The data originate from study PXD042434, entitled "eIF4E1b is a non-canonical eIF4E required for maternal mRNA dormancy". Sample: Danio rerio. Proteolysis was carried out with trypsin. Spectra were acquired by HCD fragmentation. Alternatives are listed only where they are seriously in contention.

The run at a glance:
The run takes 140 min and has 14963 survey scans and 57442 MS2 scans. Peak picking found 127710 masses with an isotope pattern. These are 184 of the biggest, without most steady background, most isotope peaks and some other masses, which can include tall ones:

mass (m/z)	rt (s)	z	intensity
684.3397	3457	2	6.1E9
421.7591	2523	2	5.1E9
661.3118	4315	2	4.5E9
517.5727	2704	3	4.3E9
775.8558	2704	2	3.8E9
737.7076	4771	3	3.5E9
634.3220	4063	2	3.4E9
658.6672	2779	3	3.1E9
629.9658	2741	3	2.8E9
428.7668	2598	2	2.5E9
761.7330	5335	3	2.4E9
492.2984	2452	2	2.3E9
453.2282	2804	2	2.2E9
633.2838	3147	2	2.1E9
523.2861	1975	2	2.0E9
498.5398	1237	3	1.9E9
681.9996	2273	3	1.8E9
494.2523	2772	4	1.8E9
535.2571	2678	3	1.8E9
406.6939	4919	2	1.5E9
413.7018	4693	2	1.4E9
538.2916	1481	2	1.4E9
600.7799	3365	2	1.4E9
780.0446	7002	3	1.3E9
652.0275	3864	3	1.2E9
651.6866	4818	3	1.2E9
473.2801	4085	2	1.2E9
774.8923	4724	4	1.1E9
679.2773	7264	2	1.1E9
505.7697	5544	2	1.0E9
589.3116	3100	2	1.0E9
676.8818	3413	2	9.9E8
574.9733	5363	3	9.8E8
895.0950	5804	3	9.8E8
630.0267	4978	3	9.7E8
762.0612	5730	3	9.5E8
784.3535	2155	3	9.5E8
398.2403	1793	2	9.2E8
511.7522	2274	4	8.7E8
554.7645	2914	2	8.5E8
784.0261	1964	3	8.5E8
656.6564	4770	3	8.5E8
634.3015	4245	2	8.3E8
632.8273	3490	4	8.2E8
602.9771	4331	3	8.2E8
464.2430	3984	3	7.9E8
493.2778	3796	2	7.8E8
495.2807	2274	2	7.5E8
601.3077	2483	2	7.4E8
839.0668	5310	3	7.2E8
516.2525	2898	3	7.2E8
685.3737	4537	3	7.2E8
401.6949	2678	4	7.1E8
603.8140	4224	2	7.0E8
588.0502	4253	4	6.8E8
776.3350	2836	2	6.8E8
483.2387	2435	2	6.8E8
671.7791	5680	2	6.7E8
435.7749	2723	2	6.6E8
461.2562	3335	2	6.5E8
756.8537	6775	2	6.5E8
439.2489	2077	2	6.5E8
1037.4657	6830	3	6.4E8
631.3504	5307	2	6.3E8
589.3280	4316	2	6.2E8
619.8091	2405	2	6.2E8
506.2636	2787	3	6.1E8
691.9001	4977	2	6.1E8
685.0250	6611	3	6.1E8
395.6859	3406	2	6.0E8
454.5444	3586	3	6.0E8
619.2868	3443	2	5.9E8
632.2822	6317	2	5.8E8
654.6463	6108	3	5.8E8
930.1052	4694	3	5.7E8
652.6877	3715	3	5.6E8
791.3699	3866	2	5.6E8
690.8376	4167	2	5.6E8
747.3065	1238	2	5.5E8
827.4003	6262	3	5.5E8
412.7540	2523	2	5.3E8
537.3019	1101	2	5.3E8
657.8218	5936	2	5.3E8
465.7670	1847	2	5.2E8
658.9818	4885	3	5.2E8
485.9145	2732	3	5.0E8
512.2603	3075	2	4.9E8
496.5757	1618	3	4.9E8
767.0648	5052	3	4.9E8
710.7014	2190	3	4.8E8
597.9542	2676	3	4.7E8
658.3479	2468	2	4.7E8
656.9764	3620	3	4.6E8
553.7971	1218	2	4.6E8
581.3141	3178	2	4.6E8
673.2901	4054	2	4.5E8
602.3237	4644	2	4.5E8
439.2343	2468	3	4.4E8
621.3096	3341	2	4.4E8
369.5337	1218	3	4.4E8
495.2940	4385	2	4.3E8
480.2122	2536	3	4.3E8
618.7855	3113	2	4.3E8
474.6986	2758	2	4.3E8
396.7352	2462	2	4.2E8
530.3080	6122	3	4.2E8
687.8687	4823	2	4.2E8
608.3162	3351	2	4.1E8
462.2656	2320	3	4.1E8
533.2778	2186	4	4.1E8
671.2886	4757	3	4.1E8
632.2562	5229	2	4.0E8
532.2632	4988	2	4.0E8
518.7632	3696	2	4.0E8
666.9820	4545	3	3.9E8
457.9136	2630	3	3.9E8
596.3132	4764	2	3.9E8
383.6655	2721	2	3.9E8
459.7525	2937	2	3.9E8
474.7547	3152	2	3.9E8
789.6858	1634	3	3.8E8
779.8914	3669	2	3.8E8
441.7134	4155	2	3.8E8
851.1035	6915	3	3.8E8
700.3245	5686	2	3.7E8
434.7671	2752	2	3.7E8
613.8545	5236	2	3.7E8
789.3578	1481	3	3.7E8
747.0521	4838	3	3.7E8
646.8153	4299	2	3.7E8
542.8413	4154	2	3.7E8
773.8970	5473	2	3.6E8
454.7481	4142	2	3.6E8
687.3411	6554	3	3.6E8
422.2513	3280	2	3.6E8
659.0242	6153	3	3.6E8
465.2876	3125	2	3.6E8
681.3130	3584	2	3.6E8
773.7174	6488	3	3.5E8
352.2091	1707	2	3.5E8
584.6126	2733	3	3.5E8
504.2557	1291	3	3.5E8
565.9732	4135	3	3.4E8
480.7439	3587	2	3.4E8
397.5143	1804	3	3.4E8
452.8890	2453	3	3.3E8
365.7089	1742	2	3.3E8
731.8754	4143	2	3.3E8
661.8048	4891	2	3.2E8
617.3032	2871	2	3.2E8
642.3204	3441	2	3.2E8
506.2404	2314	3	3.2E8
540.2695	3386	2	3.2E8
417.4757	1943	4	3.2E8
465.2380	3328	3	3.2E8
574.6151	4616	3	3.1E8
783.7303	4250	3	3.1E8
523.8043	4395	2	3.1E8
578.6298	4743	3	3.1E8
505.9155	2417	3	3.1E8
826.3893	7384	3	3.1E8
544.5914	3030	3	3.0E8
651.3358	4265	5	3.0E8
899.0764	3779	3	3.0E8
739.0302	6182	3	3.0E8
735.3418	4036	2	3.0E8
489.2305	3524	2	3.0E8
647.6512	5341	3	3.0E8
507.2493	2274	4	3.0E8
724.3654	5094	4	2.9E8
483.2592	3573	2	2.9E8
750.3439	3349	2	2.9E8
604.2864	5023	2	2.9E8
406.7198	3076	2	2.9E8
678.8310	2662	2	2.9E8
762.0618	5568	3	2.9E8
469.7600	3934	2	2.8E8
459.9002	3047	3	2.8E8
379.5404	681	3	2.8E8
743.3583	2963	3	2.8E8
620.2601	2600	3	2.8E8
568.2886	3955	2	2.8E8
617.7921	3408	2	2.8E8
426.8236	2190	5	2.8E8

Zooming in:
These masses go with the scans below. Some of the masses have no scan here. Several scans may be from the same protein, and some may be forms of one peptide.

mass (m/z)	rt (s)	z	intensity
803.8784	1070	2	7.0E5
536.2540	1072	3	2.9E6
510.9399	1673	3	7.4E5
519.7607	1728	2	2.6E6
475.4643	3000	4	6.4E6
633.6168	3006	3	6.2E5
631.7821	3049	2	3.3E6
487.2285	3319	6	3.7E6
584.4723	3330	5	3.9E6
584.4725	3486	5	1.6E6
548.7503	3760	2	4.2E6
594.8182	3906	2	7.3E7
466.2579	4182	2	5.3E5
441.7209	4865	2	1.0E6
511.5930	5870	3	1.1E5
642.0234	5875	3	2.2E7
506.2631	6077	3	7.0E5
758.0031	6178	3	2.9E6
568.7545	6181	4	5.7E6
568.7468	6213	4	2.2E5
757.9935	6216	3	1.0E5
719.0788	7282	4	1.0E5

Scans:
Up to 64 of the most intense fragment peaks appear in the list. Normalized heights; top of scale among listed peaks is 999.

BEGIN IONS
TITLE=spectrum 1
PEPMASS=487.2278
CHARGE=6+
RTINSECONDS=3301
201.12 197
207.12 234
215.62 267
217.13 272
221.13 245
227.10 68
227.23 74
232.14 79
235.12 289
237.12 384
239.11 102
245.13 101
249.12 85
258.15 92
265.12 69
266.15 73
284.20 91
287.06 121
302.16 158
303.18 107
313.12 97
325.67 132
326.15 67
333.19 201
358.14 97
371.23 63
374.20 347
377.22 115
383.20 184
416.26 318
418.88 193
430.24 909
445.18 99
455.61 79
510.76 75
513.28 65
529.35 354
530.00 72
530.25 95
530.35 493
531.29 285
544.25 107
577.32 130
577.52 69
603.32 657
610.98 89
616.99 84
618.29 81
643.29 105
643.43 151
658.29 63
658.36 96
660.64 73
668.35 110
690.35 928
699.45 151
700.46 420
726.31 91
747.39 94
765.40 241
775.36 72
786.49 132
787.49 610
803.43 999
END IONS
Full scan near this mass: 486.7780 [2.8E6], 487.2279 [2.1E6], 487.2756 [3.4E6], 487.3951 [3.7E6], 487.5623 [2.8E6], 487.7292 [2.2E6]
Labelled peaks: 232.14 = y2 +GR; 333.19 = y3 +T; 430.24 = y4 +P; 215.62 = y4²⁺; 531.29 = y5 +T; 266.15 = y5²⁺; 668.35 = y6 +H; 765.40 = y7 +P; 383.20 = y7²⁺; 616.99 = y16³⁺; 513.28 = y5-H2O; 325.67 = y6-H2O²⁺; 747.39 = y7-H2O; 374.20 = y7-H2O²⁺; 510.76 = y9-H2O²⁺; 326.15 = internal STH
Best candidate: SPFTYSTHC[+45.9877]PPRPEPHSWPHTPTGR
Reliability: 0.90
Runners-up: none in contention
Protein: PAT1 homolog 2 (patl2, E7FAC4)
Likely interfering peptide: GIISPEMVK [z=2] - 284.20 = b3; 371.23 = b4; 377.22 = y3; 603.32 = y5; 690.35 = y6; 803.43 = y7

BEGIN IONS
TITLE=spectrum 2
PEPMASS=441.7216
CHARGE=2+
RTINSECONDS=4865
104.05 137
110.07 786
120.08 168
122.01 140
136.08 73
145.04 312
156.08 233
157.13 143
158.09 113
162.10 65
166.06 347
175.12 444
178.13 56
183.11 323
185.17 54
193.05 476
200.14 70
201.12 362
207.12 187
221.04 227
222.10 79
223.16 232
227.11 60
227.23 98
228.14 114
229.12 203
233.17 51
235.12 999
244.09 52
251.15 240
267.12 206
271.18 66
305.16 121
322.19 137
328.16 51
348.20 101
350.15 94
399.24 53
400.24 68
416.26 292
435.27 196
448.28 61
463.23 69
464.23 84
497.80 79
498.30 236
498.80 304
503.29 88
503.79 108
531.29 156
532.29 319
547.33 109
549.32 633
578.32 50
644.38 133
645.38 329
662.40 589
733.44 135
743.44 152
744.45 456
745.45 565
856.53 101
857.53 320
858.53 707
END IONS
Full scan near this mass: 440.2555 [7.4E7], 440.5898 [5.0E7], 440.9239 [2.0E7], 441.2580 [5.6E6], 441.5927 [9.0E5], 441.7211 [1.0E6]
Labelled peaks: 175.12 = y1 +R; 322.19 = y2 +F; 435.27 = y3 +I; 549.32 = y4 +N; 662.40 = y5 +L; 733.44 = y6 +A; 221.04 = b2 +C[+45.9877]A; 158.09 = y1-NH3; 305.16 = y2-NH3; 532.29 = y4-NH3; 645.38 = y5-NH3; 122.01 = a1; 193.05 = a2; 120.08 = imm. F
Best candidate: C[+45.9877]ALNIFR
Reliability: 0.90
Runners-up: none in contention
Protein: 26S proteasome non-ATPase regulatory subunit 2 (psmd2, Q6PHK7)
Likely interfering peptide: LDPHLVLDQLR [z=3] - 229.12 = b2; 416.26 = y3; 463.23 = b4; 531.29 = y4; 644.38 = y5; 743.44 = y6; 856.53 = y7

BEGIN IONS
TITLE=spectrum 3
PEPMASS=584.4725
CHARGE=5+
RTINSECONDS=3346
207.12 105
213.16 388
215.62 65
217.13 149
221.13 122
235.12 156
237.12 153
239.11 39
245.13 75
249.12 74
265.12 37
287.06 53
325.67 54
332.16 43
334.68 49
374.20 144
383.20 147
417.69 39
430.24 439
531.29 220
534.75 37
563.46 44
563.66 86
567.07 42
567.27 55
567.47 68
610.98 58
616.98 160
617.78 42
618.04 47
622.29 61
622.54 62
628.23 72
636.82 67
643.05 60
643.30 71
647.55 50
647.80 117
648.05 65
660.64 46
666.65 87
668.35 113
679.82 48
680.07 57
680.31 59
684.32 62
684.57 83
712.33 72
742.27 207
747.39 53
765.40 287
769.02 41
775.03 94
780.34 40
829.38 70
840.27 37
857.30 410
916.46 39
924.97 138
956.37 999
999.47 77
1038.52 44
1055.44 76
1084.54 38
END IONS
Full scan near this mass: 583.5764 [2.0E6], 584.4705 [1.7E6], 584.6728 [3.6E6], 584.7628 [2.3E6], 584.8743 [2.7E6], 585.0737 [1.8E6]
The same neutral mass as scan 1, in a different charge state. The peaks in common include that scan's y4, y4²⁺, y5, y6, y7, y7²⁺ and y16³⁺.
Labelled peaks: 430.24 = y4; 215.62 = y4²⁺; 531.29 = y5 +T; 668.35 = y6 +H; 334.68 = y6²⁺; 765.40 = y7 +P; 383.20 = y7²⁺; 1038.52 = y9 +SW; 636.82 = y11²⁺ +PH; 924.97 = y16²⁺; 616.98 = y16³⁺; 999.47 = y17²⁺ +C[+45.9877]; 666.65 = y17³⁺; 712.33 = y18³⁺ +H; 775.03 = y20³⁺ +ST; 829.38 = y21³⁺ +Y; 567.07 = y24⁵⁺ +PFT; 332.16 = b3 +SPF; 325.67 = y6-H2O²⁺; 747.39 = y7-H2O; 374.20 = y7-H2O²⁺; 916.46 = y16-NH3²⁺; 567.27 = y24⁵⁺ M+1; 567.47 = y24⁵⁺ M+2
Best candidate: SPFTYSTHC[+45.9877]PPRPEPHSWPHTPTGR
Reliability: 0.90
Runners-up: none in contention
Protein: PAT1 homolog 2 (patl2, E7FAC4)

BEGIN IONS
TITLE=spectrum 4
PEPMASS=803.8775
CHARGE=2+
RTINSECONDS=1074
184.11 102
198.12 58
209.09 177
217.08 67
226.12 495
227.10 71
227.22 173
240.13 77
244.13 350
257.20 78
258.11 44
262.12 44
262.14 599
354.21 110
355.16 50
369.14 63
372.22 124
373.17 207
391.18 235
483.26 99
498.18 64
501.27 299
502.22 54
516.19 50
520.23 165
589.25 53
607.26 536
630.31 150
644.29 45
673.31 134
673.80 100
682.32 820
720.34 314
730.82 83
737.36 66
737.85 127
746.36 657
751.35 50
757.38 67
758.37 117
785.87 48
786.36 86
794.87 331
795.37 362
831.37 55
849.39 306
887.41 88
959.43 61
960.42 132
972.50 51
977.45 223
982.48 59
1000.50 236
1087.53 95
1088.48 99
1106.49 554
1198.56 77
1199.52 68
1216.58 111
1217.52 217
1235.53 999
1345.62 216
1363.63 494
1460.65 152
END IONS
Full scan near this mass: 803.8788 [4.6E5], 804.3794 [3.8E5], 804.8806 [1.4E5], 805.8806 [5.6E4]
Labelled peaks: 262.14 = y2 +DK; 391.18 = y3 +E; 520.23 = y4 +E; 607.26 = y5 +S; 720.34 = y6 +L; 849.39 = y7 +E; 977.45 = y8 +Q; 1106.49 = y9 +E; 1235.53 = y10 +E; 1363.63 = y11 +K; 682.32 = y11²⁺; 746.36 = y12²⁺ +K; 244.13 = b2 +DK; 372.22 = b3 +K; 501.27 = b4 +E; 630.31 = b5 +E; 758.37 = b6 +Q; 887.41 = b7 +E; 1000.50 = b8 +L; 1087.53 = b9 +S; 1216.58 = b10 +E; 1345.62 = b11 +E; 673.31 = b11²⁺; 1460.65 = b12 +D; 730.82 = b12²⁺; 373.17 = y3-H2O; 502.22 = y4-H2O; 589.25 = y5-H2O; 831.37 = y7-H2O; 959.43 = y8-H2O; 960.42 = y8-NH3; 1088.48 = y9-H2O; 1217.52 = y10-H2O; 673.80 = y11-NH3²⁺; 737.36 = y12-H2O²⁺; 737.85 = y12-NH3²⁺; 226.12 = b2-H2O; 227.10 = b2-NH3; 354.21 = b3-H2O; 483.26 = b4-H2O; 982.48 = b8-H2O; 1198.56 = b10-H2O; 972.50 = a8; 794.87 = prec-H2O²⁺; 795.37 = prec-NH3²⁺; 217.08 = internal SE; 257.20 = internal KK; 258.11 = internal EQ; 516.19 = internal EEQE
Best candidate: DKKEEQELSEEDK
Reliability: 0.99
Runners-up: none in contention
Protein: 26S proteasome non-ATPase regulatory subunit 2 (psmd2, Q6PHK7)

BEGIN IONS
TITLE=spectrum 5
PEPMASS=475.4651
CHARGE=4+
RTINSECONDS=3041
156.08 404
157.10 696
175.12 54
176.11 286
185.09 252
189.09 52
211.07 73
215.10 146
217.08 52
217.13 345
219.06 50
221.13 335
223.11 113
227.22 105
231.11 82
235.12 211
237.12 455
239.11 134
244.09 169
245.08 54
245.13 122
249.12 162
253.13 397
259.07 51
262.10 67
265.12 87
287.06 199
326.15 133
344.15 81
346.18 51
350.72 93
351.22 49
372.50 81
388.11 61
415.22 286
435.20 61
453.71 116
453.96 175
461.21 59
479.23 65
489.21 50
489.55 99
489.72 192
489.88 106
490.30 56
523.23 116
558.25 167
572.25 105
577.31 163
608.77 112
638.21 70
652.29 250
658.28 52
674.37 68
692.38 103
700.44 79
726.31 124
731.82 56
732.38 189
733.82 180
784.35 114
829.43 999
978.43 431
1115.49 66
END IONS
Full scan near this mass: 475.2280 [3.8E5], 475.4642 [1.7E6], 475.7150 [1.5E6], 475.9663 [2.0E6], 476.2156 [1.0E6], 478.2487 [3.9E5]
Compared with scan 3, this peptide measures about 1019.49 Da lighter. Moved by the same mass, divided by the ion's charge: that scan's y16²⁺ to 415.22 (y7²⁺ here), y17²⁺ to 489.72 (y8²⁺ here), y18³⁺ to 372.50 (y9³⁺ here), y20³⁺ to 435.20 (y11³⁺ here), y21³⁺ to 489.55 (y12³⁺ here).
Labelled peaks: 156.08 = y1 +H; 253.13 = y2 +P; 479.23 = y4 +PE; 732.38 = y6 +PR; 829.43 = y7 +P; 415.22 = y7²⁺; 978.43 = y8 +C[+45.9877]; 489.72 = y8²⁺; 1115.49 = y9 +H; 558.25 = y9²⁺; 372.50 = y9³⁺; 608.77 = y10²⁺ +T; 652.29 = y11²⁺ +S; 435.20 = y11³⁺; 733.82 = y12²⁺ +Y; 489.55 = y12³⁺; 523.23 = y13³⁺ +T; 572.25 = y14³⁺ +F; 453.71 = y15⁴⁺ +P; 185.09 = b2 +SP; 461.21 = b8²⁺; 235.12 = y2-H2O; 231.11 = y4-H2O²⁺; 157.10 = a2; 189.09 = internal ST; 217.13 = internal PF-CO; 221.13 = internal FT-CO; 237.12 = internal TY-CO; 239.11 = internal TH; 245.13 = internal PF; 249.12 = internal FT; 259.07 = internal HC[+45.9877]-CO; 265.12 = internal TY; 287.06 = internal HC[+45.9877]; 326.15 = internal STH; 346.18 = internal PFT; 351.22 = internal PPR; 388.11 = internal THC[+45.9877]; 489.21 = internal YSTH; 577.31 = internal PPRPE; 674.37 = internal PPRPEP; 453.96 = y15⁴⁺ M+1; 489.88 = y12³⁺ M+1
Best candidate: SPFTYSTHC[+45.9877]PPRPEPH
Reliability: 0.90
Runners-up: none in contention
Protein: PAT1 homolog 2 (patl2, E7FAC4)

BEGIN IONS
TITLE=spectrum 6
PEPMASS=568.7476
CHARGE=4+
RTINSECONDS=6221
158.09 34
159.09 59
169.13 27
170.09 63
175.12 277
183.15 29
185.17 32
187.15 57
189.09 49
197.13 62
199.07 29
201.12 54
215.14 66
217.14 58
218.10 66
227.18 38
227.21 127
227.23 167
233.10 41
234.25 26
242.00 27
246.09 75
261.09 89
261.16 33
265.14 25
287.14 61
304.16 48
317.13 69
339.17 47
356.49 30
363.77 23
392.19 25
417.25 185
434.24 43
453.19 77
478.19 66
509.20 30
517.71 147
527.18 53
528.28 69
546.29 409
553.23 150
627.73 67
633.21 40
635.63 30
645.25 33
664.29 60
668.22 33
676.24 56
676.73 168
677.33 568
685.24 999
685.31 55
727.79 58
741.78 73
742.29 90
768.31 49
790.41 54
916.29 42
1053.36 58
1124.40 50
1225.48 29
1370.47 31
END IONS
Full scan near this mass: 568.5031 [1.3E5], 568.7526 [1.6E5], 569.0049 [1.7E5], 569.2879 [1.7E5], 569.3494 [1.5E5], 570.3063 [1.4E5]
Labelled peaks: 175.12 = y1 +R; 304.16 = y2 +E; 417.25 = y3 +I; 546.29 = y4 +E; 677.33 = y5 +M; 339.17 = y5²⁺; 790.41 = y6 +L; 246.09 = b2 +NM; 317.13 = b3 +A; 768.31 = b7; 453.19 = b8²⁺ +H; 517.71 = b9²⁺ +E; 553.23 = b10²⁺ +A; 627.73 = b11²⁺ +C[+45.9877]; 685.24 = b12²⁺ +D; 741.78 = b13²⁺ +L; 158.09 = y1-NH3; 287.14 = y2-NH3; 528.28 = y4-H2O; 509.20 = b9-NH3²⁺; 676.24 = b12-H2O²⁺; 676.73 = b12-NH3²⁺; 218.10 = a2; 227.18 = internal LL; 233.10 = internal ME-CO; 261.09 = internal ME; 742.29 = b13²⁺ M+1
Best candidate: NMAHNAEHEAC[+45.9877]DLLMEIER
Reliability: 0.90
Runners-up: none in contention
Protein: 26S proteasome non-ATPase regulatory subunit 2 (psmd2, Q6PHK7)

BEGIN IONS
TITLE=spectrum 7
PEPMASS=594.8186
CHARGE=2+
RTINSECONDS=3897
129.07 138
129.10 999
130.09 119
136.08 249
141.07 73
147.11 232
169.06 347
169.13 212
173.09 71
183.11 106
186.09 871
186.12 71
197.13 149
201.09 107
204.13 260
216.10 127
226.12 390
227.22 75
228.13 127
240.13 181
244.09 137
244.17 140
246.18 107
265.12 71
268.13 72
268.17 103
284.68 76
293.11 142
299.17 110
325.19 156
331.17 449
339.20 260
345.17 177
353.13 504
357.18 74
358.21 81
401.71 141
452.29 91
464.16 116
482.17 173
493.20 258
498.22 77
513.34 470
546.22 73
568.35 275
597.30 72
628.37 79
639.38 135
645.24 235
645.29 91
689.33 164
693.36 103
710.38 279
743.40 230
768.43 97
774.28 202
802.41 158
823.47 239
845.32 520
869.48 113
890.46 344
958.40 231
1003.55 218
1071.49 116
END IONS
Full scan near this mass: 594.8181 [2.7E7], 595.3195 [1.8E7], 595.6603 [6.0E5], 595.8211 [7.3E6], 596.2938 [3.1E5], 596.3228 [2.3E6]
Labelled peaks: 147.11 = y1 +K; 246.18 = y2 +V; 513.34 = y5 +PAV; 628.37 = y6 +D; 743.40 = y7 +D; 890.46 = y8 +F; 1003.55 = y9 +L; 186.09 = b2 +GQ; 299.17 = b3 +L; 129.10 = y1-H2O; 130.09 = y1-NH3; 169.06 = b2-NH3; 268.17 = internal PAV
Best candidate: GQLFDDPAVVK
Reliability: 0.99
Runners-up: none in contention
Protein: PAT1 homolog 2 (patl2, E7FAC4)

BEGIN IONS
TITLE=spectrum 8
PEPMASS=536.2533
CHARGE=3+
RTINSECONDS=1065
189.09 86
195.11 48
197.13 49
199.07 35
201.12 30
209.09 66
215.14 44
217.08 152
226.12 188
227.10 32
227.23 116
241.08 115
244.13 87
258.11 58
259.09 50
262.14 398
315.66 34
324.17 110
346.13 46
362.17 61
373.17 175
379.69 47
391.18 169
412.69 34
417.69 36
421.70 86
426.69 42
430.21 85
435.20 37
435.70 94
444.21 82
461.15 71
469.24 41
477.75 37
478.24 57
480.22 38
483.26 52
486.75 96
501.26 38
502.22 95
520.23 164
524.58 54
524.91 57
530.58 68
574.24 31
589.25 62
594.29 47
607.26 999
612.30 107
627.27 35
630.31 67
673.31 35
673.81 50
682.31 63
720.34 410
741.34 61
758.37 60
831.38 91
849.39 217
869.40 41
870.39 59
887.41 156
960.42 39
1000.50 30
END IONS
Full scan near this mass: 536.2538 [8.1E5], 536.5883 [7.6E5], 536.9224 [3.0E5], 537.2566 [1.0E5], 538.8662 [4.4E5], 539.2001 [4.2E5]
Same neutral mass as scan 4, at another charge and at about the same time. The peaks in common include scan 4's b11²⁺, y2, y3, y4, y5, y6, y7 and y11²⁺.
Labelled peaks: 262.14 = y2 +DK; 391.18 = y3 +E; 520.23 = y4 +E; 607.26 = y5 +S; 720.34 = y6 +L; 849.39 = y7 +E; 682.31 = y11²⁺; 244.13 = b2 +DK; 501.26 = b4 +KE; 630.31 = b5 +E; 315.66 = b5²⁺; 758.37 = b6 +Q; 379.69 = b6²⁺; 887.41 = b7 +E; 444.21 = b7²⁺; 1000.50 = b8 +L; 673.31 = b11²⁺ +SEE; 373.17 = y3-H2O; 502.22 = y4-H2O; 589.25 = y5-H2O; 831.38 = y7-H2O; 960.42 = y8-NH3; 480.22 = y8-H2O²⁺; 673.81 = y11-NH3²⁺; 226.12 = b2-H2O; 227.10 = b2-NH3; 483.26 = b4-H2O; 612.30 = b5-H2O; 741.34 = b6-NH3; 869.40 = b7-H2O; 870.39 = b7-NH3; 435.20 = b7-H2O²⁺; 435.70 = b7-NH3²⁺; 530.58 = prec-NH3³⁺; 189.09 = internal SE-CO; 199.07 = internal SE-H2O; 201.12 = internal LS; 217.08 = internal SE; 241.08 = internal EE-H2O; 258.11 = internal EQ; 259.09 = internal EE; 346.13 = internal SEE; 461.15 = internal SEED
Best candidate: DKKEEQELSEEDK
Reliability: 0.99
Runners-up: none in contention
Protein: 26S proteasome non-ATPase regulatory subunit 2 (psmd2, Q6PHK7)

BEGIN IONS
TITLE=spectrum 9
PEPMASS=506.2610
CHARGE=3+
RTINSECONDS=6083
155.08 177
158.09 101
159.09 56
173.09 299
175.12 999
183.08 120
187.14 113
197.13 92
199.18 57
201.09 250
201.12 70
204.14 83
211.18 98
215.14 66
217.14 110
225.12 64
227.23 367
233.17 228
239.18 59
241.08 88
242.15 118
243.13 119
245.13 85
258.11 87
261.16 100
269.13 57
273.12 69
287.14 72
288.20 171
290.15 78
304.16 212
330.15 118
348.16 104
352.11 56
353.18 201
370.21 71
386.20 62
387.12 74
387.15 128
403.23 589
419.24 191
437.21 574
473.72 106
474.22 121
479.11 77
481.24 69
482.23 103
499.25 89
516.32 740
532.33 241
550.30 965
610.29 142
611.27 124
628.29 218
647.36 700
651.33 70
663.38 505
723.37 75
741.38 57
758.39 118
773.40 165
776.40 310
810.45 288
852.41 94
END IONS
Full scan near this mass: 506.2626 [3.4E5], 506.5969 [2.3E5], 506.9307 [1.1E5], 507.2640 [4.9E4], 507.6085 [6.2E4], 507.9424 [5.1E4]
Labelled peaks: 175.12 = y1 +R; 304.16 = y2 +E; 403.23 = y3 +V; 516.32 = y4 +L; 647.36 = y5 +M; 776.40 = y6 +E; 242.15 = b2 +QL; 370.21 = b3 +Q; 499.25 = b4 +E; 628.29 = b5 +E; 741.38 = b6 +L; 158.09 = y1-NH3; 287.14 = y2-NH3; 386.20 = y3-NH3; 758.39 = y6-H2O; 225.12 = b2-NH3; 353.18 = b3-NH3; 481.24 = b4-H2O; 482.23 = b4-NH3; 610.29 = b5-H2O; 611.27 = b5-NH3; 723.37 = b6-H2O; 852.41 = b7-H2O; 215.14 = internal EL-CO; 217.14 = internal ML-CO; 243.13 = internal EL; 245.13 = internal ML; 258.11 = internal QE; 387.15 = internal QEE
Best candidate: QLQEELEMLVER
Reliability: 0.99
Runners-up: none in contention
Protein: 26S proteasome non-ATPase regulatory subunit 2 (psmd2, Q6PHK7)
Likely interfering peptide: EAFLLFDR [z=2] - 201.09 = b2; 290.15 = y2; 348.16 = b3; 437.21 = y3; 550.30 = y4; 663.38 = y5; 810.45 = y6

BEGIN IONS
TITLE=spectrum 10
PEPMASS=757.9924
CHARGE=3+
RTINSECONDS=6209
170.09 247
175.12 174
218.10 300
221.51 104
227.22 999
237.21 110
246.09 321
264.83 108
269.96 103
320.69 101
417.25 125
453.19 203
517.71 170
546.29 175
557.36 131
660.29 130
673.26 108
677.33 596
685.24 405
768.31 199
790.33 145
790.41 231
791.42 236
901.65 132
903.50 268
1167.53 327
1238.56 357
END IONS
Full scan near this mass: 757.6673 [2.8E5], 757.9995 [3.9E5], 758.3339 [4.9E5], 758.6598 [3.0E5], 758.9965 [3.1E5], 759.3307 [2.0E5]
Same neutral mass as scan 6, in a different charge state and at about the same time. Recurring here: that scan's b8²⁺, b9²⁺, b12²⁺, y1, y3, y4, y5 and y6.
Labelled peaks: 175.12 = y1 +R; 417.25 = y3 +IE; 546.29 = y4 +E; 677.33 = y5 +M; 790.41 = y6 +L; 903.50 = y7 +L; 1167.53 = y9 +C[+45.9877]D; 1238.56 = y10 +A; 246.09 = b2 +NM; 768.31 = b7; 453.19 = b8²⁺ +H; 517.71 = b9²⁺ +E; 685.24 = b12²⁺ +AC[+45.9877]D; 218.10 = a2; 791.42 = y6 M+1
Best candidate: NMAHNAEHEAC[+45.9877]DLLMEIER
Reliability: 0.90
Runners-up: none in contention
Protein: 26S proteasome non-ATPase regulatory subunit 2 (psmd2, Q6PHK7)

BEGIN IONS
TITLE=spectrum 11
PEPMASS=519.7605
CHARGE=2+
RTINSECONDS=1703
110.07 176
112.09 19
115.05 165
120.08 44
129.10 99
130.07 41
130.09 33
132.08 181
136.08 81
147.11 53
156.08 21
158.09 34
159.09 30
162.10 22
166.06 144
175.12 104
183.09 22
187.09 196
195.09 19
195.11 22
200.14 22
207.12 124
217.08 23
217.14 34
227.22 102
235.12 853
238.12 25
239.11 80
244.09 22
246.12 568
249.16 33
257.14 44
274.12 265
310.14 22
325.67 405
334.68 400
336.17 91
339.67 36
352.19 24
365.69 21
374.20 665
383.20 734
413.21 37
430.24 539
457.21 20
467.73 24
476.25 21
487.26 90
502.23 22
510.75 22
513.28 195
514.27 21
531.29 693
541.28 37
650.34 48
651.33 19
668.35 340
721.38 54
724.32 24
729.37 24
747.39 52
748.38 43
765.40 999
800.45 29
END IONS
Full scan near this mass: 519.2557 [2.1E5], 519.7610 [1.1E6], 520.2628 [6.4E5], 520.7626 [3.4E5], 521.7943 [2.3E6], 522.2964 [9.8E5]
Against scan 1, this peptide measures about 1879.82 Da lighter. Shared peaks include that scan's y4, y5, y6, y7 and y7²⁺.
Labelled peaks: 175.12 = y1 +R; 430.24 = y4 +PTG; 531.29 = y5 +T; 668.35 = y6 +H; 334.68 = y6²⁺; 765.40 = y7 +P; 383.20 = y7²⁺; 476.25 = y8²⁺ +W; 274.12 = b2 +SW; 158.09 = y1-NH3; 413.21 = y4-NH3; 513.28 = y5-H2O; 257.14 = y5-H2O²⁺; 650.34 = y6-H2O; 325.67 = y6-H2O²⁺; 747.39 = y7-H2O; 748.38 = y7-NH3; 374.20 = y7-H2O²⁺; 467.73 = y8-NH3²⁺; 246.12 = a2; 510.75 = prec-H2O²⁺; 207.12 = internal PH-CO; 235.12 = internal PH; 239.11 = internal HT; 336.17 = internal PHT; 110.07 = imm. H; 112.09 = imm. R-NH3; 159.09 = imm. W
Best candidate: SWPHTPTGR
Reliability: 0.99
Runners-up: none in contention
Protein: PAT1 homolog 2 (patl2, E7FAC4)

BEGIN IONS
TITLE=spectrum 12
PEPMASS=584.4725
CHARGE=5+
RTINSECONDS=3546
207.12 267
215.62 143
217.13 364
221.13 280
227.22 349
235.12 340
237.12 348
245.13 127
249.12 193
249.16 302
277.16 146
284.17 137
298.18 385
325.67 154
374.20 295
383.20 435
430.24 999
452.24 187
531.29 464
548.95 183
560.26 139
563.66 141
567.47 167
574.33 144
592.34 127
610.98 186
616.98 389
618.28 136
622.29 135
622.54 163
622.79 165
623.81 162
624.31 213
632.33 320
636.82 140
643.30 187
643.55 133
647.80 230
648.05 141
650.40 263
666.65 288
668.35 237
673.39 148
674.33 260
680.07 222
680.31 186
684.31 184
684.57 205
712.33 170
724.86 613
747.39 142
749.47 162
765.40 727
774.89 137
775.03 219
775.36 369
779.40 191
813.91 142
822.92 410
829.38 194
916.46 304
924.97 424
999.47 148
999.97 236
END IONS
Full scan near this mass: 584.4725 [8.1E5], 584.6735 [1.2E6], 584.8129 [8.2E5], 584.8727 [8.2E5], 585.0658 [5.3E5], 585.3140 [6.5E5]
The same precursor as scan 3, but 3 min later. The peaks in common include scan 3's y11²⁺, y16²⁺, y16³⁺, y17²⁺, y17³⁺, y18³⁺, y20³⁺ and y21³⁺.
Labelled peaks: 430.24 = y4; 215.62 = y4²⁺; 531.29 = y5 +T; 668.35 = y6 +H; 765.40 = y7 +P; 383.20 = y7²⁺; 636.82 = y11²⁺; 924.97 = y16²⁺; 616.98 = y16³⁺; 999.47 = y17²⁺ +C[+45.9877]; 666.65 = y17³⁺; 712.33 = y18³⁺ +H; 775.03 = y20³⁺ +ST; 829.38 = y21³⁺ +Y; 325.67 = y6-H2O²⁺; 747.39 = y7-H2O; 374.20 = y7-H2O²⁺; 916.46 = y16-NH3²⁺; 775.36 = y20³⁺ M+1; 999.97 = y17²⁺ M+1
Best candidate: SPFTYSTHC[+45.9877]PPRPEPHSWPHTPTGR
Reliability: 0.90
Runners-up: none in contention
Protein: PAT1 homolog 2 (patl2, E7FAC4)

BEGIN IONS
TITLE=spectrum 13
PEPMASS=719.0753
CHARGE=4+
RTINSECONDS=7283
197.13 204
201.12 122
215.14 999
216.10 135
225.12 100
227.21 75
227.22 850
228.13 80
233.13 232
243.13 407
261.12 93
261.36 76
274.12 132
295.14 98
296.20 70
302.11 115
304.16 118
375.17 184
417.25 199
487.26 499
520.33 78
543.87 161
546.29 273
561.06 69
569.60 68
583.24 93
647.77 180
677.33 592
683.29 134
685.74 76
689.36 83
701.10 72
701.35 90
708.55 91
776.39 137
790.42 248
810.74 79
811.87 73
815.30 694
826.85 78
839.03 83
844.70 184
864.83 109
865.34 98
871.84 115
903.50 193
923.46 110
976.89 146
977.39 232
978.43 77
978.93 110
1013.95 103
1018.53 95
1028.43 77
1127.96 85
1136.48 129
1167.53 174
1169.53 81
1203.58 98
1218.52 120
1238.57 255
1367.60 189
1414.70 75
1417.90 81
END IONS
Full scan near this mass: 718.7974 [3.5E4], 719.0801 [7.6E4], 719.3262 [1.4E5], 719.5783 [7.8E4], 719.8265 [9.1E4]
Relative to scan 6, the neutral mass is about 601.31 Da heavier. Recurring here: scan 6's y2, y3, y4, y5 and y6.
Labelled peaks: 304.16 = y2 +ER; 417.25 = y3 +I; 546.29 = y4 +E; 677.33 = y5 +M; 790.42 = y6 +L; 903.50 = y7 +L; 1018.53 = y8 +D; 1167.53 = y9 +C[+45.9877]; 1238.57 = y10 +A; 1367.60 = y11 +E; 978.43 = y16²⁺; 1013.95 = y17²⁺ +A; 1136.48 = y19²⁺ +NM; 844.70 = y21³⁺ +PY; 243.13 = b2 +EI; 1169.53 = b10; 1127.96 = y19-NH3²⁺; 225.12 = b2-H2O; 976.89 = b17-H2O²⁺; 977.39 = b17-NH3²⁺; 215.14 = a2; 197.13 = internal VP; 233.13 = internal PY-CO; 261.12 = internal PY; 375.17 = internal PYN; 487.26 = internal LLME; 978.93 = y16²⁺ M+1
Best candidate: EIVPYNMAHNAEHEAC[+45.9877]DLLMEIER
Reliability: 0.90
Runners-up: none in contention
Protein: 26S proteasome non-ATPase regulatory subunit 2 (psmd2, Q6PHK7)

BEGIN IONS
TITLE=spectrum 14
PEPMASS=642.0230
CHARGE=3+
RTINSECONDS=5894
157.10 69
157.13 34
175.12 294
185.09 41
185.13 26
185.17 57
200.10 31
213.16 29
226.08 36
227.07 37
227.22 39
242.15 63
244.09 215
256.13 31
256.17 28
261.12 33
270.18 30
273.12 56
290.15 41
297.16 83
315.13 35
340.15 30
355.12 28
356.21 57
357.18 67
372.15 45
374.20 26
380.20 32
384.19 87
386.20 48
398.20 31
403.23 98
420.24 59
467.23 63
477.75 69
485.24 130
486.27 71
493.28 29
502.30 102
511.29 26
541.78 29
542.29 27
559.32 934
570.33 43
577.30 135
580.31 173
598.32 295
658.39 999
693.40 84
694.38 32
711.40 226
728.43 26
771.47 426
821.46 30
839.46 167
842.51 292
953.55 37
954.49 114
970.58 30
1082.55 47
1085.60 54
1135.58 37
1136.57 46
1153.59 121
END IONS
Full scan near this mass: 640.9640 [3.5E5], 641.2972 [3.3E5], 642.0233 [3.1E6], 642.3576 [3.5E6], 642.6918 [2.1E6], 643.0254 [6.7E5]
Labelled peaks: 175.12 = y1 +R; 290.15 = y2 +D; 403.23 = y3 +I; 502.30 = y4 +V; 559.32 = y5 +G; 658.39 = y6 +V; 771.47 = y7 +I; 842.51 = y8 +A; 1085.60 = y10 +DQ; 185.09 = b2 +SP; 256.13 = b3 +A; 384.19 = b4 +Q; 485.24 = b5 +T; 598.32 = b6 +I; 711.40 = b7 +L; 839.46 = b8 +Q; 954.49 = b9 +D; 1082.55 = b10 +Q; 1153.59 = b11 +A; 273.12 = y2-NH3; 386.20 = y3-NH3; 542.29 = y5-NH3; 953.55 = y9-NH3; 467.23 = b5-H2O; 580.31 = b6-H2O; 693.40 = b7-H2O; 694.38 = b7-NH3; 821.46 = b8-H2O; 1135.58 = b11-H2O; 1136.57 = b11-NH3; 157.10 = a2; 570.33 = a6; 157.13 = internal AI-CO; 185.13 = internal AI; 185.17 = internal IV-CO; 200.10 = internal AQ; 213.16 = internal IV; 242.15 = internal LQ; 244.09 = internal QD; 256.17 = internal VGV; 270.18 = internal IVG; 297.16 = internal PAQ; 315.13 = internal DQA; 357.18 = internal LQD; 372.15 = internal QDQ; 398.20 = internal PAQT; 511.29 = internal PAQTI
Best candidate: SPAQTILQDQAIVGVIDR
Reliability: 0.95
Runners-up: none in contention
Protein: PAT1 homolog 2 (patl2, E7FAC4)

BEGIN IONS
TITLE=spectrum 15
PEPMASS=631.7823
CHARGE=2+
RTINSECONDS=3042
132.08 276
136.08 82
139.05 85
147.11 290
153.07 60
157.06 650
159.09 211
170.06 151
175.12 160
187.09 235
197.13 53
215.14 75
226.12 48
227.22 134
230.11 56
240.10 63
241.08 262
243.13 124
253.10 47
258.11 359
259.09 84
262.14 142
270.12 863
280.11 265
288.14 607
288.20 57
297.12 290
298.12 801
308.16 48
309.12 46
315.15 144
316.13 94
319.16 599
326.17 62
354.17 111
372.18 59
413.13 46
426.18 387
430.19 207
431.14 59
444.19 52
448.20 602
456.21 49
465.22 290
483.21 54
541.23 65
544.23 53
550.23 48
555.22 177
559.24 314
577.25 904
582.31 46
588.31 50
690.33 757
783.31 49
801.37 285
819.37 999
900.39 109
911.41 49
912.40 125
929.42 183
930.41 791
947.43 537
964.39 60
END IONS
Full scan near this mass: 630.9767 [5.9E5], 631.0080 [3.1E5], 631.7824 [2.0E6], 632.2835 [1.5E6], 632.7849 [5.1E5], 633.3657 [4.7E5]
Labelled peaks: 147.11 = y1 +K; 262.14 = y2 +D; 319.16 = y3 +G; 448.20 = y4 +E; 577.25 = y5 +E; 690.33 = y6 +I; 819.37 = y7 +E; 947.43 = y8 +Q; 316.13 = b2 +EW; 444.19 = b3 +Q; 430.19 = y4-H2O; 559.24 = y5-H2O; 801.37 = y7-H2O; 929.42 = y8-H2O; 930.41 = y8-NH3; 465.22 = y8-H2O²⁺; 298.12 = b2-H2O; 426.18 = b3-H2O; 555.22 = b4-H2O; 288.14 = a2; 215.14 = internal EI-CO; 230.11 = internal QE-CO; 240.10 = internal QE-H2O; 241.08 = internal EE-H2O; 243.13 = internal EI; 258.11 = internal QE; 259.09 = internal EE; 315.15 = internal WQ; 354.17 = internal EIE-H2O; 372.18 = internal EIE; 431.14 = internal EEGD; 159.09 = imm. W
Best candidate: EWQEIEEGDK
Reliability: 0.99
Runners-up: none in contention
Protein: 26S proteasome non-ATPase regulatory subunit 2 (psmd2, Q6PHK7)

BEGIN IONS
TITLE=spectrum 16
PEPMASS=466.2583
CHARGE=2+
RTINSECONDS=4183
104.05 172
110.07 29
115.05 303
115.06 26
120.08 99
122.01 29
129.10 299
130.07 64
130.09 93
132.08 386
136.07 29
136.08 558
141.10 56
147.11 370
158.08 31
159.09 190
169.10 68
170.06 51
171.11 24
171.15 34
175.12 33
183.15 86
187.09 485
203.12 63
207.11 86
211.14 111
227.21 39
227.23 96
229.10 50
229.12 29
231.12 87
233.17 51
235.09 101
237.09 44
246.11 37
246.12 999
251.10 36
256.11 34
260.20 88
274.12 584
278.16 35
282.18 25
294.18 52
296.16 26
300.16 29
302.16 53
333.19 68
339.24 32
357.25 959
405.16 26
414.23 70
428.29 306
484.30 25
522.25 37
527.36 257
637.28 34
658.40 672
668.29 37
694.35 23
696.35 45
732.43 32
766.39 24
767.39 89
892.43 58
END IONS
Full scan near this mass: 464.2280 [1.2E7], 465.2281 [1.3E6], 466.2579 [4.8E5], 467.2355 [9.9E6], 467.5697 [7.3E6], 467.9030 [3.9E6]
Labelled peaks: 147.11 = y1 +K; 260.20 = y2 +L; 357.25 = y3 +P; 428.29 = y4 +A; 527.36 = y5 +V; 658.40 = y6 +M; 274.12 = b2 +SW; 405.16 = b3 +M; 129.10 = y1-H2O; 130.09 = y1-NH3; 339.24 = y3-H2O; 414.23 = y7-NH3²⁺; 256.11 = b2-H2O; 767.39 = b7-H2O; 246.12 = a2; 141.10 = internal AP-CO; 169.10 = internal AP; 171.11 = internal VA; 183.15 = internal PL-CO; 203.12 = internal MV-CO; 211.14 = internal PL; 231.12 = internal MV; 282.18 = internal APL; 302.16 = internal MVA; 104.05 = imm. M; 159.09 = imm. W
Best candidate: SWMVAPLK
Reliability: 0.99
Runners-up: none in contention
Protein: PAT1 homolog 2 (patl2, E7FAC4)

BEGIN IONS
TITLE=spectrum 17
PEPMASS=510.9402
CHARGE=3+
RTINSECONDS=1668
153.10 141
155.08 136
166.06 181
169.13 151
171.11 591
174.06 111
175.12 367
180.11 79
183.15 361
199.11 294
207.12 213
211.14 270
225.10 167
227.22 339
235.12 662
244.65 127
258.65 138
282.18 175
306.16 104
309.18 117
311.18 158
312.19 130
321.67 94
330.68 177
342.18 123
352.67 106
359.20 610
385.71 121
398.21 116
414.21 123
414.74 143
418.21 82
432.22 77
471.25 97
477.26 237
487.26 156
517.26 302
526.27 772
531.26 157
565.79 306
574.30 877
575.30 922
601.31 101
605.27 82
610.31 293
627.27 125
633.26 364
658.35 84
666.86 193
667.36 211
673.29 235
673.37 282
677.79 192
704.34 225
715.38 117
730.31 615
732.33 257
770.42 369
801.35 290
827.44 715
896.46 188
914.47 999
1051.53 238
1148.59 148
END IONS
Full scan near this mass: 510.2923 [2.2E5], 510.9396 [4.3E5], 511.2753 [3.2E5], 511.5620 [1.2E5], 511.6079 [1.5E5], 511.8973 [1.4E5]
Labelled peaks: 175.12 = y1 +R; 359.20 = y3 +PS; 180.11 = y3²⁺; 487.26 = y4 +Q; 574.30 = y5 +S; 673.37 = y6 +V; 770.42 = y7 +P; 385.71 = y7²⁺; 827.44 = y8 +G; 914.47 = y9 +S; 1051.53 = y10 +H; 526.27 = y10²⁺; 1148.59 = y11 +P; 610.31 = y12²⁺ +A; 666.86 = y13²⁺ +L; 715.38 = y14²⁺ +P; 477.26 = y14³⁺; 199.11 = b2 +TP; 312.19 = b3 +L; 309.18 = b6²⁺ +APH; 342.18 = y3-NH3; 896.46 = y9-H2O; 517.26 = y10-H2O²⁺; 565.79 = y11-H2O²⁺; 601.31 = y12-H2O²⁺; 171.11 = a2; 155.08 = internal GP; 183.15 = internal PL-CO; 207.12 = internal PH-CO; 211.14 = internal PL; 225.10 = internal HS; 235.12 = internal PH; 282.18 = internal PLA; 306.16 = internal APH; 575.30 = internal PHSGPV; 667.36 = y13²⁺ M+1
Best candidate: TPLAPHSGPVSQPSR
Reliability: 0.99
Runners-up: none in contention
Protein: Afadin isoform X13 (afdna, A0AC58I673)

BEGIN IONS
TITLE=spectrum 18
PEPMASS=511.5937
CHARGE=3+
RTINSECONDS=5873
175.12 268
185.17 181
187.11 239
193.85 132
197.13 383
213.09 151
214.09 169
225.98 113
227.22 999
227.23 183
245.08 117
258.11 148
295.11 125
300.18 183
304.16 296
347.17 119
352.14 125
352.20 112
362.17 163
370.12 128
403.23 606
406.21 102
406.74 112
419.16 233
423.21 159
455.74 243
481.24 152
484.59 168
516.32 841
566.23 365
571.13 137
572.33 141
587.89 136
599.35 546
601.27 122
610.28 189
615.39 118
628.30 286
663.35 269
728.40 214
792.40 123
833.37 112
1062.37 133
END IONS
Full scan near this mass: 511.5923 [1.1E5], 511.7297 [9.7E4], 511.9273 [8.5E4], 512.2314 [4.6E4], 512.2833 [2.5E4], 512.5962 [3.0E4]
Compared with scan 9, this peptide measures about 16.00 Da heavier. Shared peaks include scan 9's b5, y1, y2, y3 and y4. Shifted by that mass: that scan's y5 to 663.35, y6 to 792.40.
Labelled peaks: 175.12 = y1 +R; 304.16 = y2 +E; 403.23 = y3 +V; 516.32 = y4 +L; 663.35 = y5 +M[Oxidation]; 792.40 = y6 +E; 628.30 = b5; 599.35 = y5-CH4SO; 728.40 = y6-CH4SO; 352.20 = b3-H2O; 481.24 = b4-H2O; 610.28 = b5-H2O
Best candidate: QLQEELEM[Oxidation]LVER
Reliability: 0.99
Runners-up: none in contention
Protein: 26S proteasome non-ATPase regulatory subunit 2 (psmd2, Q6PHK7)

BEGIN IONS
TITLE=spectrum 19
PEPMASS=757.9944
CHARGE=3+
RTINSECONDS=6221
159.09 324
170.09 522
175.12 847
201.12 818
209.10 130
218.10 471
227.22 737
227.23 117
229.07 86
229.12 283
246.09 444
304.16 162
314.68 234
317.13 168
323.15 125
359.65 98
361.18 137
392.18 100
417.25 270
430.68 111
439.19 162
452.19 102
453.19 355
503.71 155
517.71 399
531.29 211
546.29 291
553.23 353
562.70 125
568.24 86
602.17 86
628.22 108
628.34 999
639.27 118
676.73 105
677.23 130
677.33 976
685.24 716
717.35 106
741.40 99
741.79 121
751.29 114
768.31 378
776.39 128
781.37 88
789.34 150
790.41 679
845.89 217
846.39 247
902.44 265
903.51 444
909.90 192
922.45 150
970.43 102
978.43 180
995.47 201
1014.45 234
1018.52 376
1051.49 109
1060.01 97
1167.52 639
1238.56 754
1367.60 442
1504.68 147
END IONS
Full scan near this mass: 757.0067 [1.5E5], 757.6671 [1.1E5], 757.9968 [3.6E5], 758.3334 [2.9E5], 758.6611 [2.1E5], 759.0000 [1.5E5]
The same neutral mass as scan 6, in a different charge state and at about the same time. The peaks in common include scan 6's b12²⁺, b13²⁺, y1, y2, y3, y4, y5 and y6.
Labelled peaks: 175.12 = y1 +R; 304.16 = y2 +E; 417.25 = y3 +I; 546.29 = y4 +E; 677.33 = y5 +M; 790.41 = y6 +L; 903.51 = y7 +L; 1018.52 = y8 +D; 1167.52 = y9 +C[+45.9877]; 1238.56 = y10 +A; 1367.60 = y11 +E; 1504.68 = y12 +H; 909.90 = y15²⁺ +NAE; 978.43 = y16²⁺ +H; 246.09 = b2 +NM; 317.13 = b3 +A; 568.24 = b5 +HN; 639.27 = b6 +A; 768.31 = b7 +E; 453.19 = b8²⁺ +H; 517.71 = b9²⁺ +E; 553.23 = b10²⁺ +A; 685.24 = b12²⁺ +C[+45.9877]D; 741.79 = b13²⁺ +L; 229.07 = b2-NH3; 751.29 = b7-NH3; 676.73 = b12-NH3²⁺; 218.10 = a2; 201.12 = internal DL-CO; 209.10 = internal AH; 229.12 = internal DL; 323.15 = internal AHN; 452.19 = internal HNAE; 677.23 = b12-NH3²⁺ M+1
Best candidate: NMAHNAEHEAC[+45.9877]DLLMEIER
Reliability: 0.90
Runners-up: none in contention
Protein: 26S proteasome non-ATPase regulatory subunit 2 (psmd2, Q6PHK7)

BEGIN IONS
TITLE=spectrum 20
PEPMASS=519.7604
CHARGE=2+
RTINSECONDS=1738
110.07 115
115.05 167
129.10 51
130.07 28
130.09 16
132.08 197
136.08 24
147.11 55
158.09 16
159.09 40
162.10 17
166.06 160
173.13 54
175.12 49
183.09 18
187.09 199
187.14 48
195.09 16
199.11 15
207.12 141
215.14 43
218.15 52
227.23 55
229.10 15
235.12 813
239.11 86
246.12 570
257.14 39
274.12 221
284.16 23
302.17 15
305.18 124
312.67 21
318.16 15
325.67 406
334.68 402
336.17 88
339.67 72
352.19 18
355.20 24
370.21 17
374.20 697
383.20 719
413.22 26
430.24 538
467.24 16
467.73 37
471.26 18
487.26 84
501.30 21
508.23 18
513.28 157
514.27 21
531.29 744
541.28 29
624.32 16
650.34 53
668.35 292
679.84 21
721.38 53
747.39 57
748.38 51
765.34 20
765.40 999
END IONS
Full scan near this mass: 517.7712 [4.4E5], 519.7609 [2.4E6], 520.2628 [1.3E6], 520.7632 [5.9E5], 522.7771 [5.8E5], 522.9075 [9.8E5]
Same precursor as scan 11. Recurring here: scan 11's b2, y1, y4, y5, y6, y6²⁺, y7 and y7²⁺.
Labelled peaks: 175.12 = y1 +R; 430.24 = y4 +PTG; 531.29 = y5 +T; 668.35 = y6 +H; 334.68 = y6²⁺; 765.40 = y7 +P; 383.20 = y7²⁺; 274.12 = b2 +SW; 508.23 = b4 +PH; 158.09 = y1-NH3; 413.22 = y4-NH3; 513.28 = y5-H2O; 257.14 = y5-H2O²⁺; 650.34 = y6-H2O; 325.67 = y6-H2O²⁺; 747.39 = y7-H2O; 748.38 = y7-NH3; 374.20 = y7-H2O²⁺; 467.24 = y8-H2O²⁺; 467.73 = y8-NH3²⁺; 246.12 = a2; 199.11 = internal TP; 207.12 = internal PH-CO; 235.12 = internal PH; 239.11 = internal HT; 318.16 = internal PHT-H2O; 336.17 = internal PHT; 110.07 = imm. H; 159.09 = imm. W
Best candidate: SWPHTPTGR
Reliability: 0.99
Runners-up: none in contention
Protein: PAT1 homolog 2 (patl2, E7FAC4)

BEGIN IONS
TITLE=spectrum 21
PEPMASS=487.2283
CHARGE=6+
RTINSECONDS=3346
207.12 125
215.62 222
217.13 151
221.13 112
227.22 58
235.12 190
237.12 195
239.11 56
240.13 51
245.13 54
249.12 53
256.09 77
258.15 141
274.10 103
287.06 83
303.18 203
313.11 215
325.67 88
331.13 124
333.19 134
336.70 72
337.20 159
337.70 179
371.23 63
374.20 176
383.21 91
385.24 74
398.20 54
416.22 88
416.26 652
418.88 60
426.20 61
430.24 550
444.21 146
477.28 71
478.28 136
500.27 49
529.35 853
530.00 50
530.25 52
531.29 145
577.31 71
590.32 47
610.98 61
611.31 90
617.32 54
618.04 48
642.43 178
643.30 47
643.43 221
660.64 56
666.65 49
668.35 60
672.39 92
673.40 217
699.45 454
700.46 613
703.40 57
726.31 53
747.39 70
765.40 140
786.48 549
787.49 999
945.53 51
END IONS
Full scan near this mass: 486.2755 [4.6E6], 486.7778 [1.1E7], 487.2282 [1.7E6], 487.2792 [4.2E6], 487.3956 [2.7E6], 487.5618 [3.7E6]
The same neutral mass as scan 3, in a different charge state and at about the same time. Shared peaks include scan 3's y4, y4²⁺, y5, y6, y7, y7²⁺ and y17³⁺.
Labelled peaks: 333.19 = y3 +TGR; 430.24 = y4 +P; 215.62 = y4²⁺; 531.29 = y5 +T; 668.35 = y6 +H; 765.40 = y7 +P; 383.21 = y7²⁺; 666.65 = y17³⁺; 325.67 = y6-H2O²⁺; 747.39 = y7-H2O; 374.20 = y7-H2O²⁺
Best candidate: SPFTYSTHC[+45.9877]PPRPEPHSWPHTPTGR
Reliability: 0.90
Runners-up: none in contention
Protein: PAT1 homolog 2 (patl2, E7FAC4)
Likely interfering peptide: KLEEMTGNVELLEEGKK [z=4] - 371.23 = b3; 500.27 = b4; 590.32 = y5; 703.40 = y6; 945.53 = y8

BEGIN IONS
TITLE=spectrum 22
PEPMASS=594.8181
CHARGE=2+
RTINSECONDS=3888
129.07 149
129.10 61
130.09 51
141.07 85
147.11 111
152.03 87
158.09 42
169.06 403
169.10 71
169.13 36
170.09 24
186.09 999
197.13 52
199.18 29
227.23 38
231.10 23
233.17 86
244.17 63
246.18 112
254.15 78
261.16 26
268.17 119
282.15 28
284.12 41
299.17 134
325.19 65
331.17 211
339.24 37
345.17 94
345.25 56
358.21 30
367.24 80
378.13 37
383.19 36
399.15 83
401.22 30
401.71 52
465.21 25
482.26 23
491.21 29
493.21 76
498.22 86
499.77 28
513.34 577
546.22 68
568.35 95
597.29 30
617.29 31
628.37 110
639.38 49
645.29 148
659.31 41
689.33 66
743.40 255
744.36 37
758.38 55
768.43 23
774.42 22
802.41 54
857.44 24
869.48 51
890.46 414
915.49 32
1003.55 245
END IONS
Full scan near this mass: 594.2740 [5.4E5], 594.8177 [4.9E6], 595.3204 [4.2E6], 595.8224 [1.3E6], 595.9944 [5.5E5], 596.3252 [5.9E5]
Same precursor as scan 7 and at about the same time. Shared peaks include that scan's b3, y1, y2, y5, y6, y7, y8 and y9.
Labelled peaks: 147.11 = y1 +K; 246.18 = y2 +V; 345.25 = y3 +V; 513.34 = y5 +PA; 628.37 = y6 +D; 743.40 = y7 +D; 890.46 = y8 +F; 1003.55 = y9 +L; 186.09 = b2 +GQ; 299.17 = b3 +L; 129.10 = y1-H2O; 130.09 = y1-NH3; 169.06 = b2-NH3; 282.15 = b3-NH3; 158.09 = a2; 169.10 = internal PA; 233.17 = internal LF-CO; 261.16 = internal LF; 268.17 = internal PAV; 284.12 = internal DPA; 367.24 = internal PAVV; 378.13 = internal FDD; 383.19 = internal DPAV; 399.15 = internal DDPA; 491.21 = internal LFDD
Best candidate: GQLFDDPAVVK
Reliability: 0.99
Runners-up: none in contention
Protein: PAT1 homolog 2 (patl2, E7FAC4)

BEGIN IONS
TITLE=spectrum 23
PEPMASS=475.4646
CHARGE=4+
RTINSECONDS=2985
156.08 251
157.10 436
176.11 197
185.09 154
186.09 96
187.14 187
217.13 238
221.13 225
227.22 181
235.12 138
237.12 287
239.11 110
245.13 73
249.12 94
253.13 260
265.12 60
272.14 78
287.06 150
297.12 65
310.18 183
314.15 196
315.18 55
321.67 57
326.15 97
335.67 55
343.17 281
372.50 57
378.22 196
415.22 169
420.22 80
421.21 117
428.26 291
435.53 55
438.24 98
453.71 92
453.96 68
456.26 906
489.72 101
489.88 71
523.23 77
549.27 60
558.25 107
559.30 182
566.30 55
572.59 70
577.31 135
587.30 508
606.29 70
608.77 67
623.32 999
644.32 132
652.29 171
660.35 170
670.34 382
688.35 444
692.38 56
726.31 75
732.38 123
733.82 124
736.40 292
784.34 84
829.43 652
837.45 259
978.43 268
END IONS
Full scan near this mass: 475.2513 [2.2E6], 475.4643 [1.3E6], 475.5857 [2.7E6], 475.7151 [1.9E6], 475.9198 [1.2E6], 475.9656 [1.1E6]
The same precursor as scan 5. Shared peaks include scan 5's y8²⁺, y9²⁺, y9³⁺, y10²⁺, y11²⁺, y12²⁺, y13³⁺ and y15⁴⁺.
Labelled peaks: 156.08 = y1 +H; 253.13 = y2 +P; 732.38 = y6; 829.43 = y7 +P; 415.22 = y7²⁺; 978.43 = y8 +C[+45.9877]; 489.72 = y8²⁺; 558.25 = y9²⁺ +H; 372.50 = y9³⁺; 608.77 = y10²⁺ +T; 652.29 = y11²⁺ +S; 733.82 = y12²⁺ +Y; 523.23 = y13³⁺ +T; 453.71 = y15⁴⁺ +PF; 185.09 = b2 +SP; 235.12 = y2-H2O; 314.15 = b3-H2O; 157.10 = a2; 326.15 = internal STH; 577.31 = internal PPRPE; 453.96 = y15⁴⁺ M+1
Best candidate: SPFTYSTHC[+45.9877]PPRPEPH
Reliability: 0.90
Runners-up: none in contention
Protein: PAT1 homolog 2 (patl2, E7FAC4)

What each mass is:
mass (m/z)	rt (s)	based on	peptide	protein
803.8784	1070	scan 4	DKKEEQELSEEDK	psmd2
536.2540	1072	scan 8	DKKEEQELSEEDK	psmd2
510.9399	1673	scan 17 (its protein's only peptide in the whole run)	TPLAPHSGPVSQPSR	afdna (rests on one peptide)
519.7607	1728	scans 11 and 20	SWPHTPTGR	patl2
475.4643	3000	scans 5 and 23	SPFTYSTHC[+45.9877]PPRPEPH	patl2
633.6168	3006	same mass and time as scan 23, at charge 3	SPFTYSTHC[+45.9877]PPRPEPH	patl2
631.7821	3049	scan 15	EWQEIEEGDK	psmd2
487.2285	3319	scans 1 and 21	SPFTYSTHC[+45.9877]PPRPEPHSWPHTPTGR	patl2
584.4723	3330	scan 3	SPFTYSTHC[+45.9877]PPRPEPHSWPHTPTGR	patl2
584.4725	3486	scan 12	SPFTYSTHC[+45.9877]PPRPEPHSWPHTPTGR	patl2
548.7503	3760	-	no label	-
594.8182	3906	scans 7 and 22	GQLFDDPAVVK	patl2
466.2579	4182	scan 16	SWMVAPLK	patl2
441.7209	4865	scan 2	C[+45.9877]ALNIFR	psmd2
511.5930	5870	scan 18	QLQEELEM[Oxidation]LVER	psmd2
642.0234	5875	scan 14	SPAQTILQDQAIVGVIDR	patl2
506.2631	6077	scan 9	QLQEELEMLVER	psmd2
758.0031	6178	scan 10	NMAHNAEHEAC[+45.9877]DLLMEIER	psmd2
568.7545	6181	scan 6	NMAHNAEHEAC[+45.9877]DLLMEIER	psmd2
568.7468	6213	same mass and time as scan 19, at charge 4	NMAHNAEHEAC[+45.9877]DLLMEIER	psmd2
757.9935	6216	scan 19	NMAHNAEHEAC[+45.9877]DLLMEIER	psmd2
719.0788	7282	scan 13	EIVPYNMAHNAEHEAC[+45.9877]DLLMEIER	psmd2

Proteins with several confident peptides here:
- Scans 1, 3, 5, 7, 11, 12, 14, 16, 20, 21, 22 and 23: 6 peptides of PAT1 homolog 2 (patl2, E7FAC4). These scans cover residues 103-127, 136-146, 177-184 and 188-205 of its 714 residues.
- Scans 2, 4, 6, 8, 9, 10, 13, 15, 18 and 19: 6 peptides of 26S proteasome non-ATPase regulatory subunit 2 (psmd2, Q6PHK7). These scans cover residues 28-52, 159-168, 180-203 and 241-247 of its 897 residues.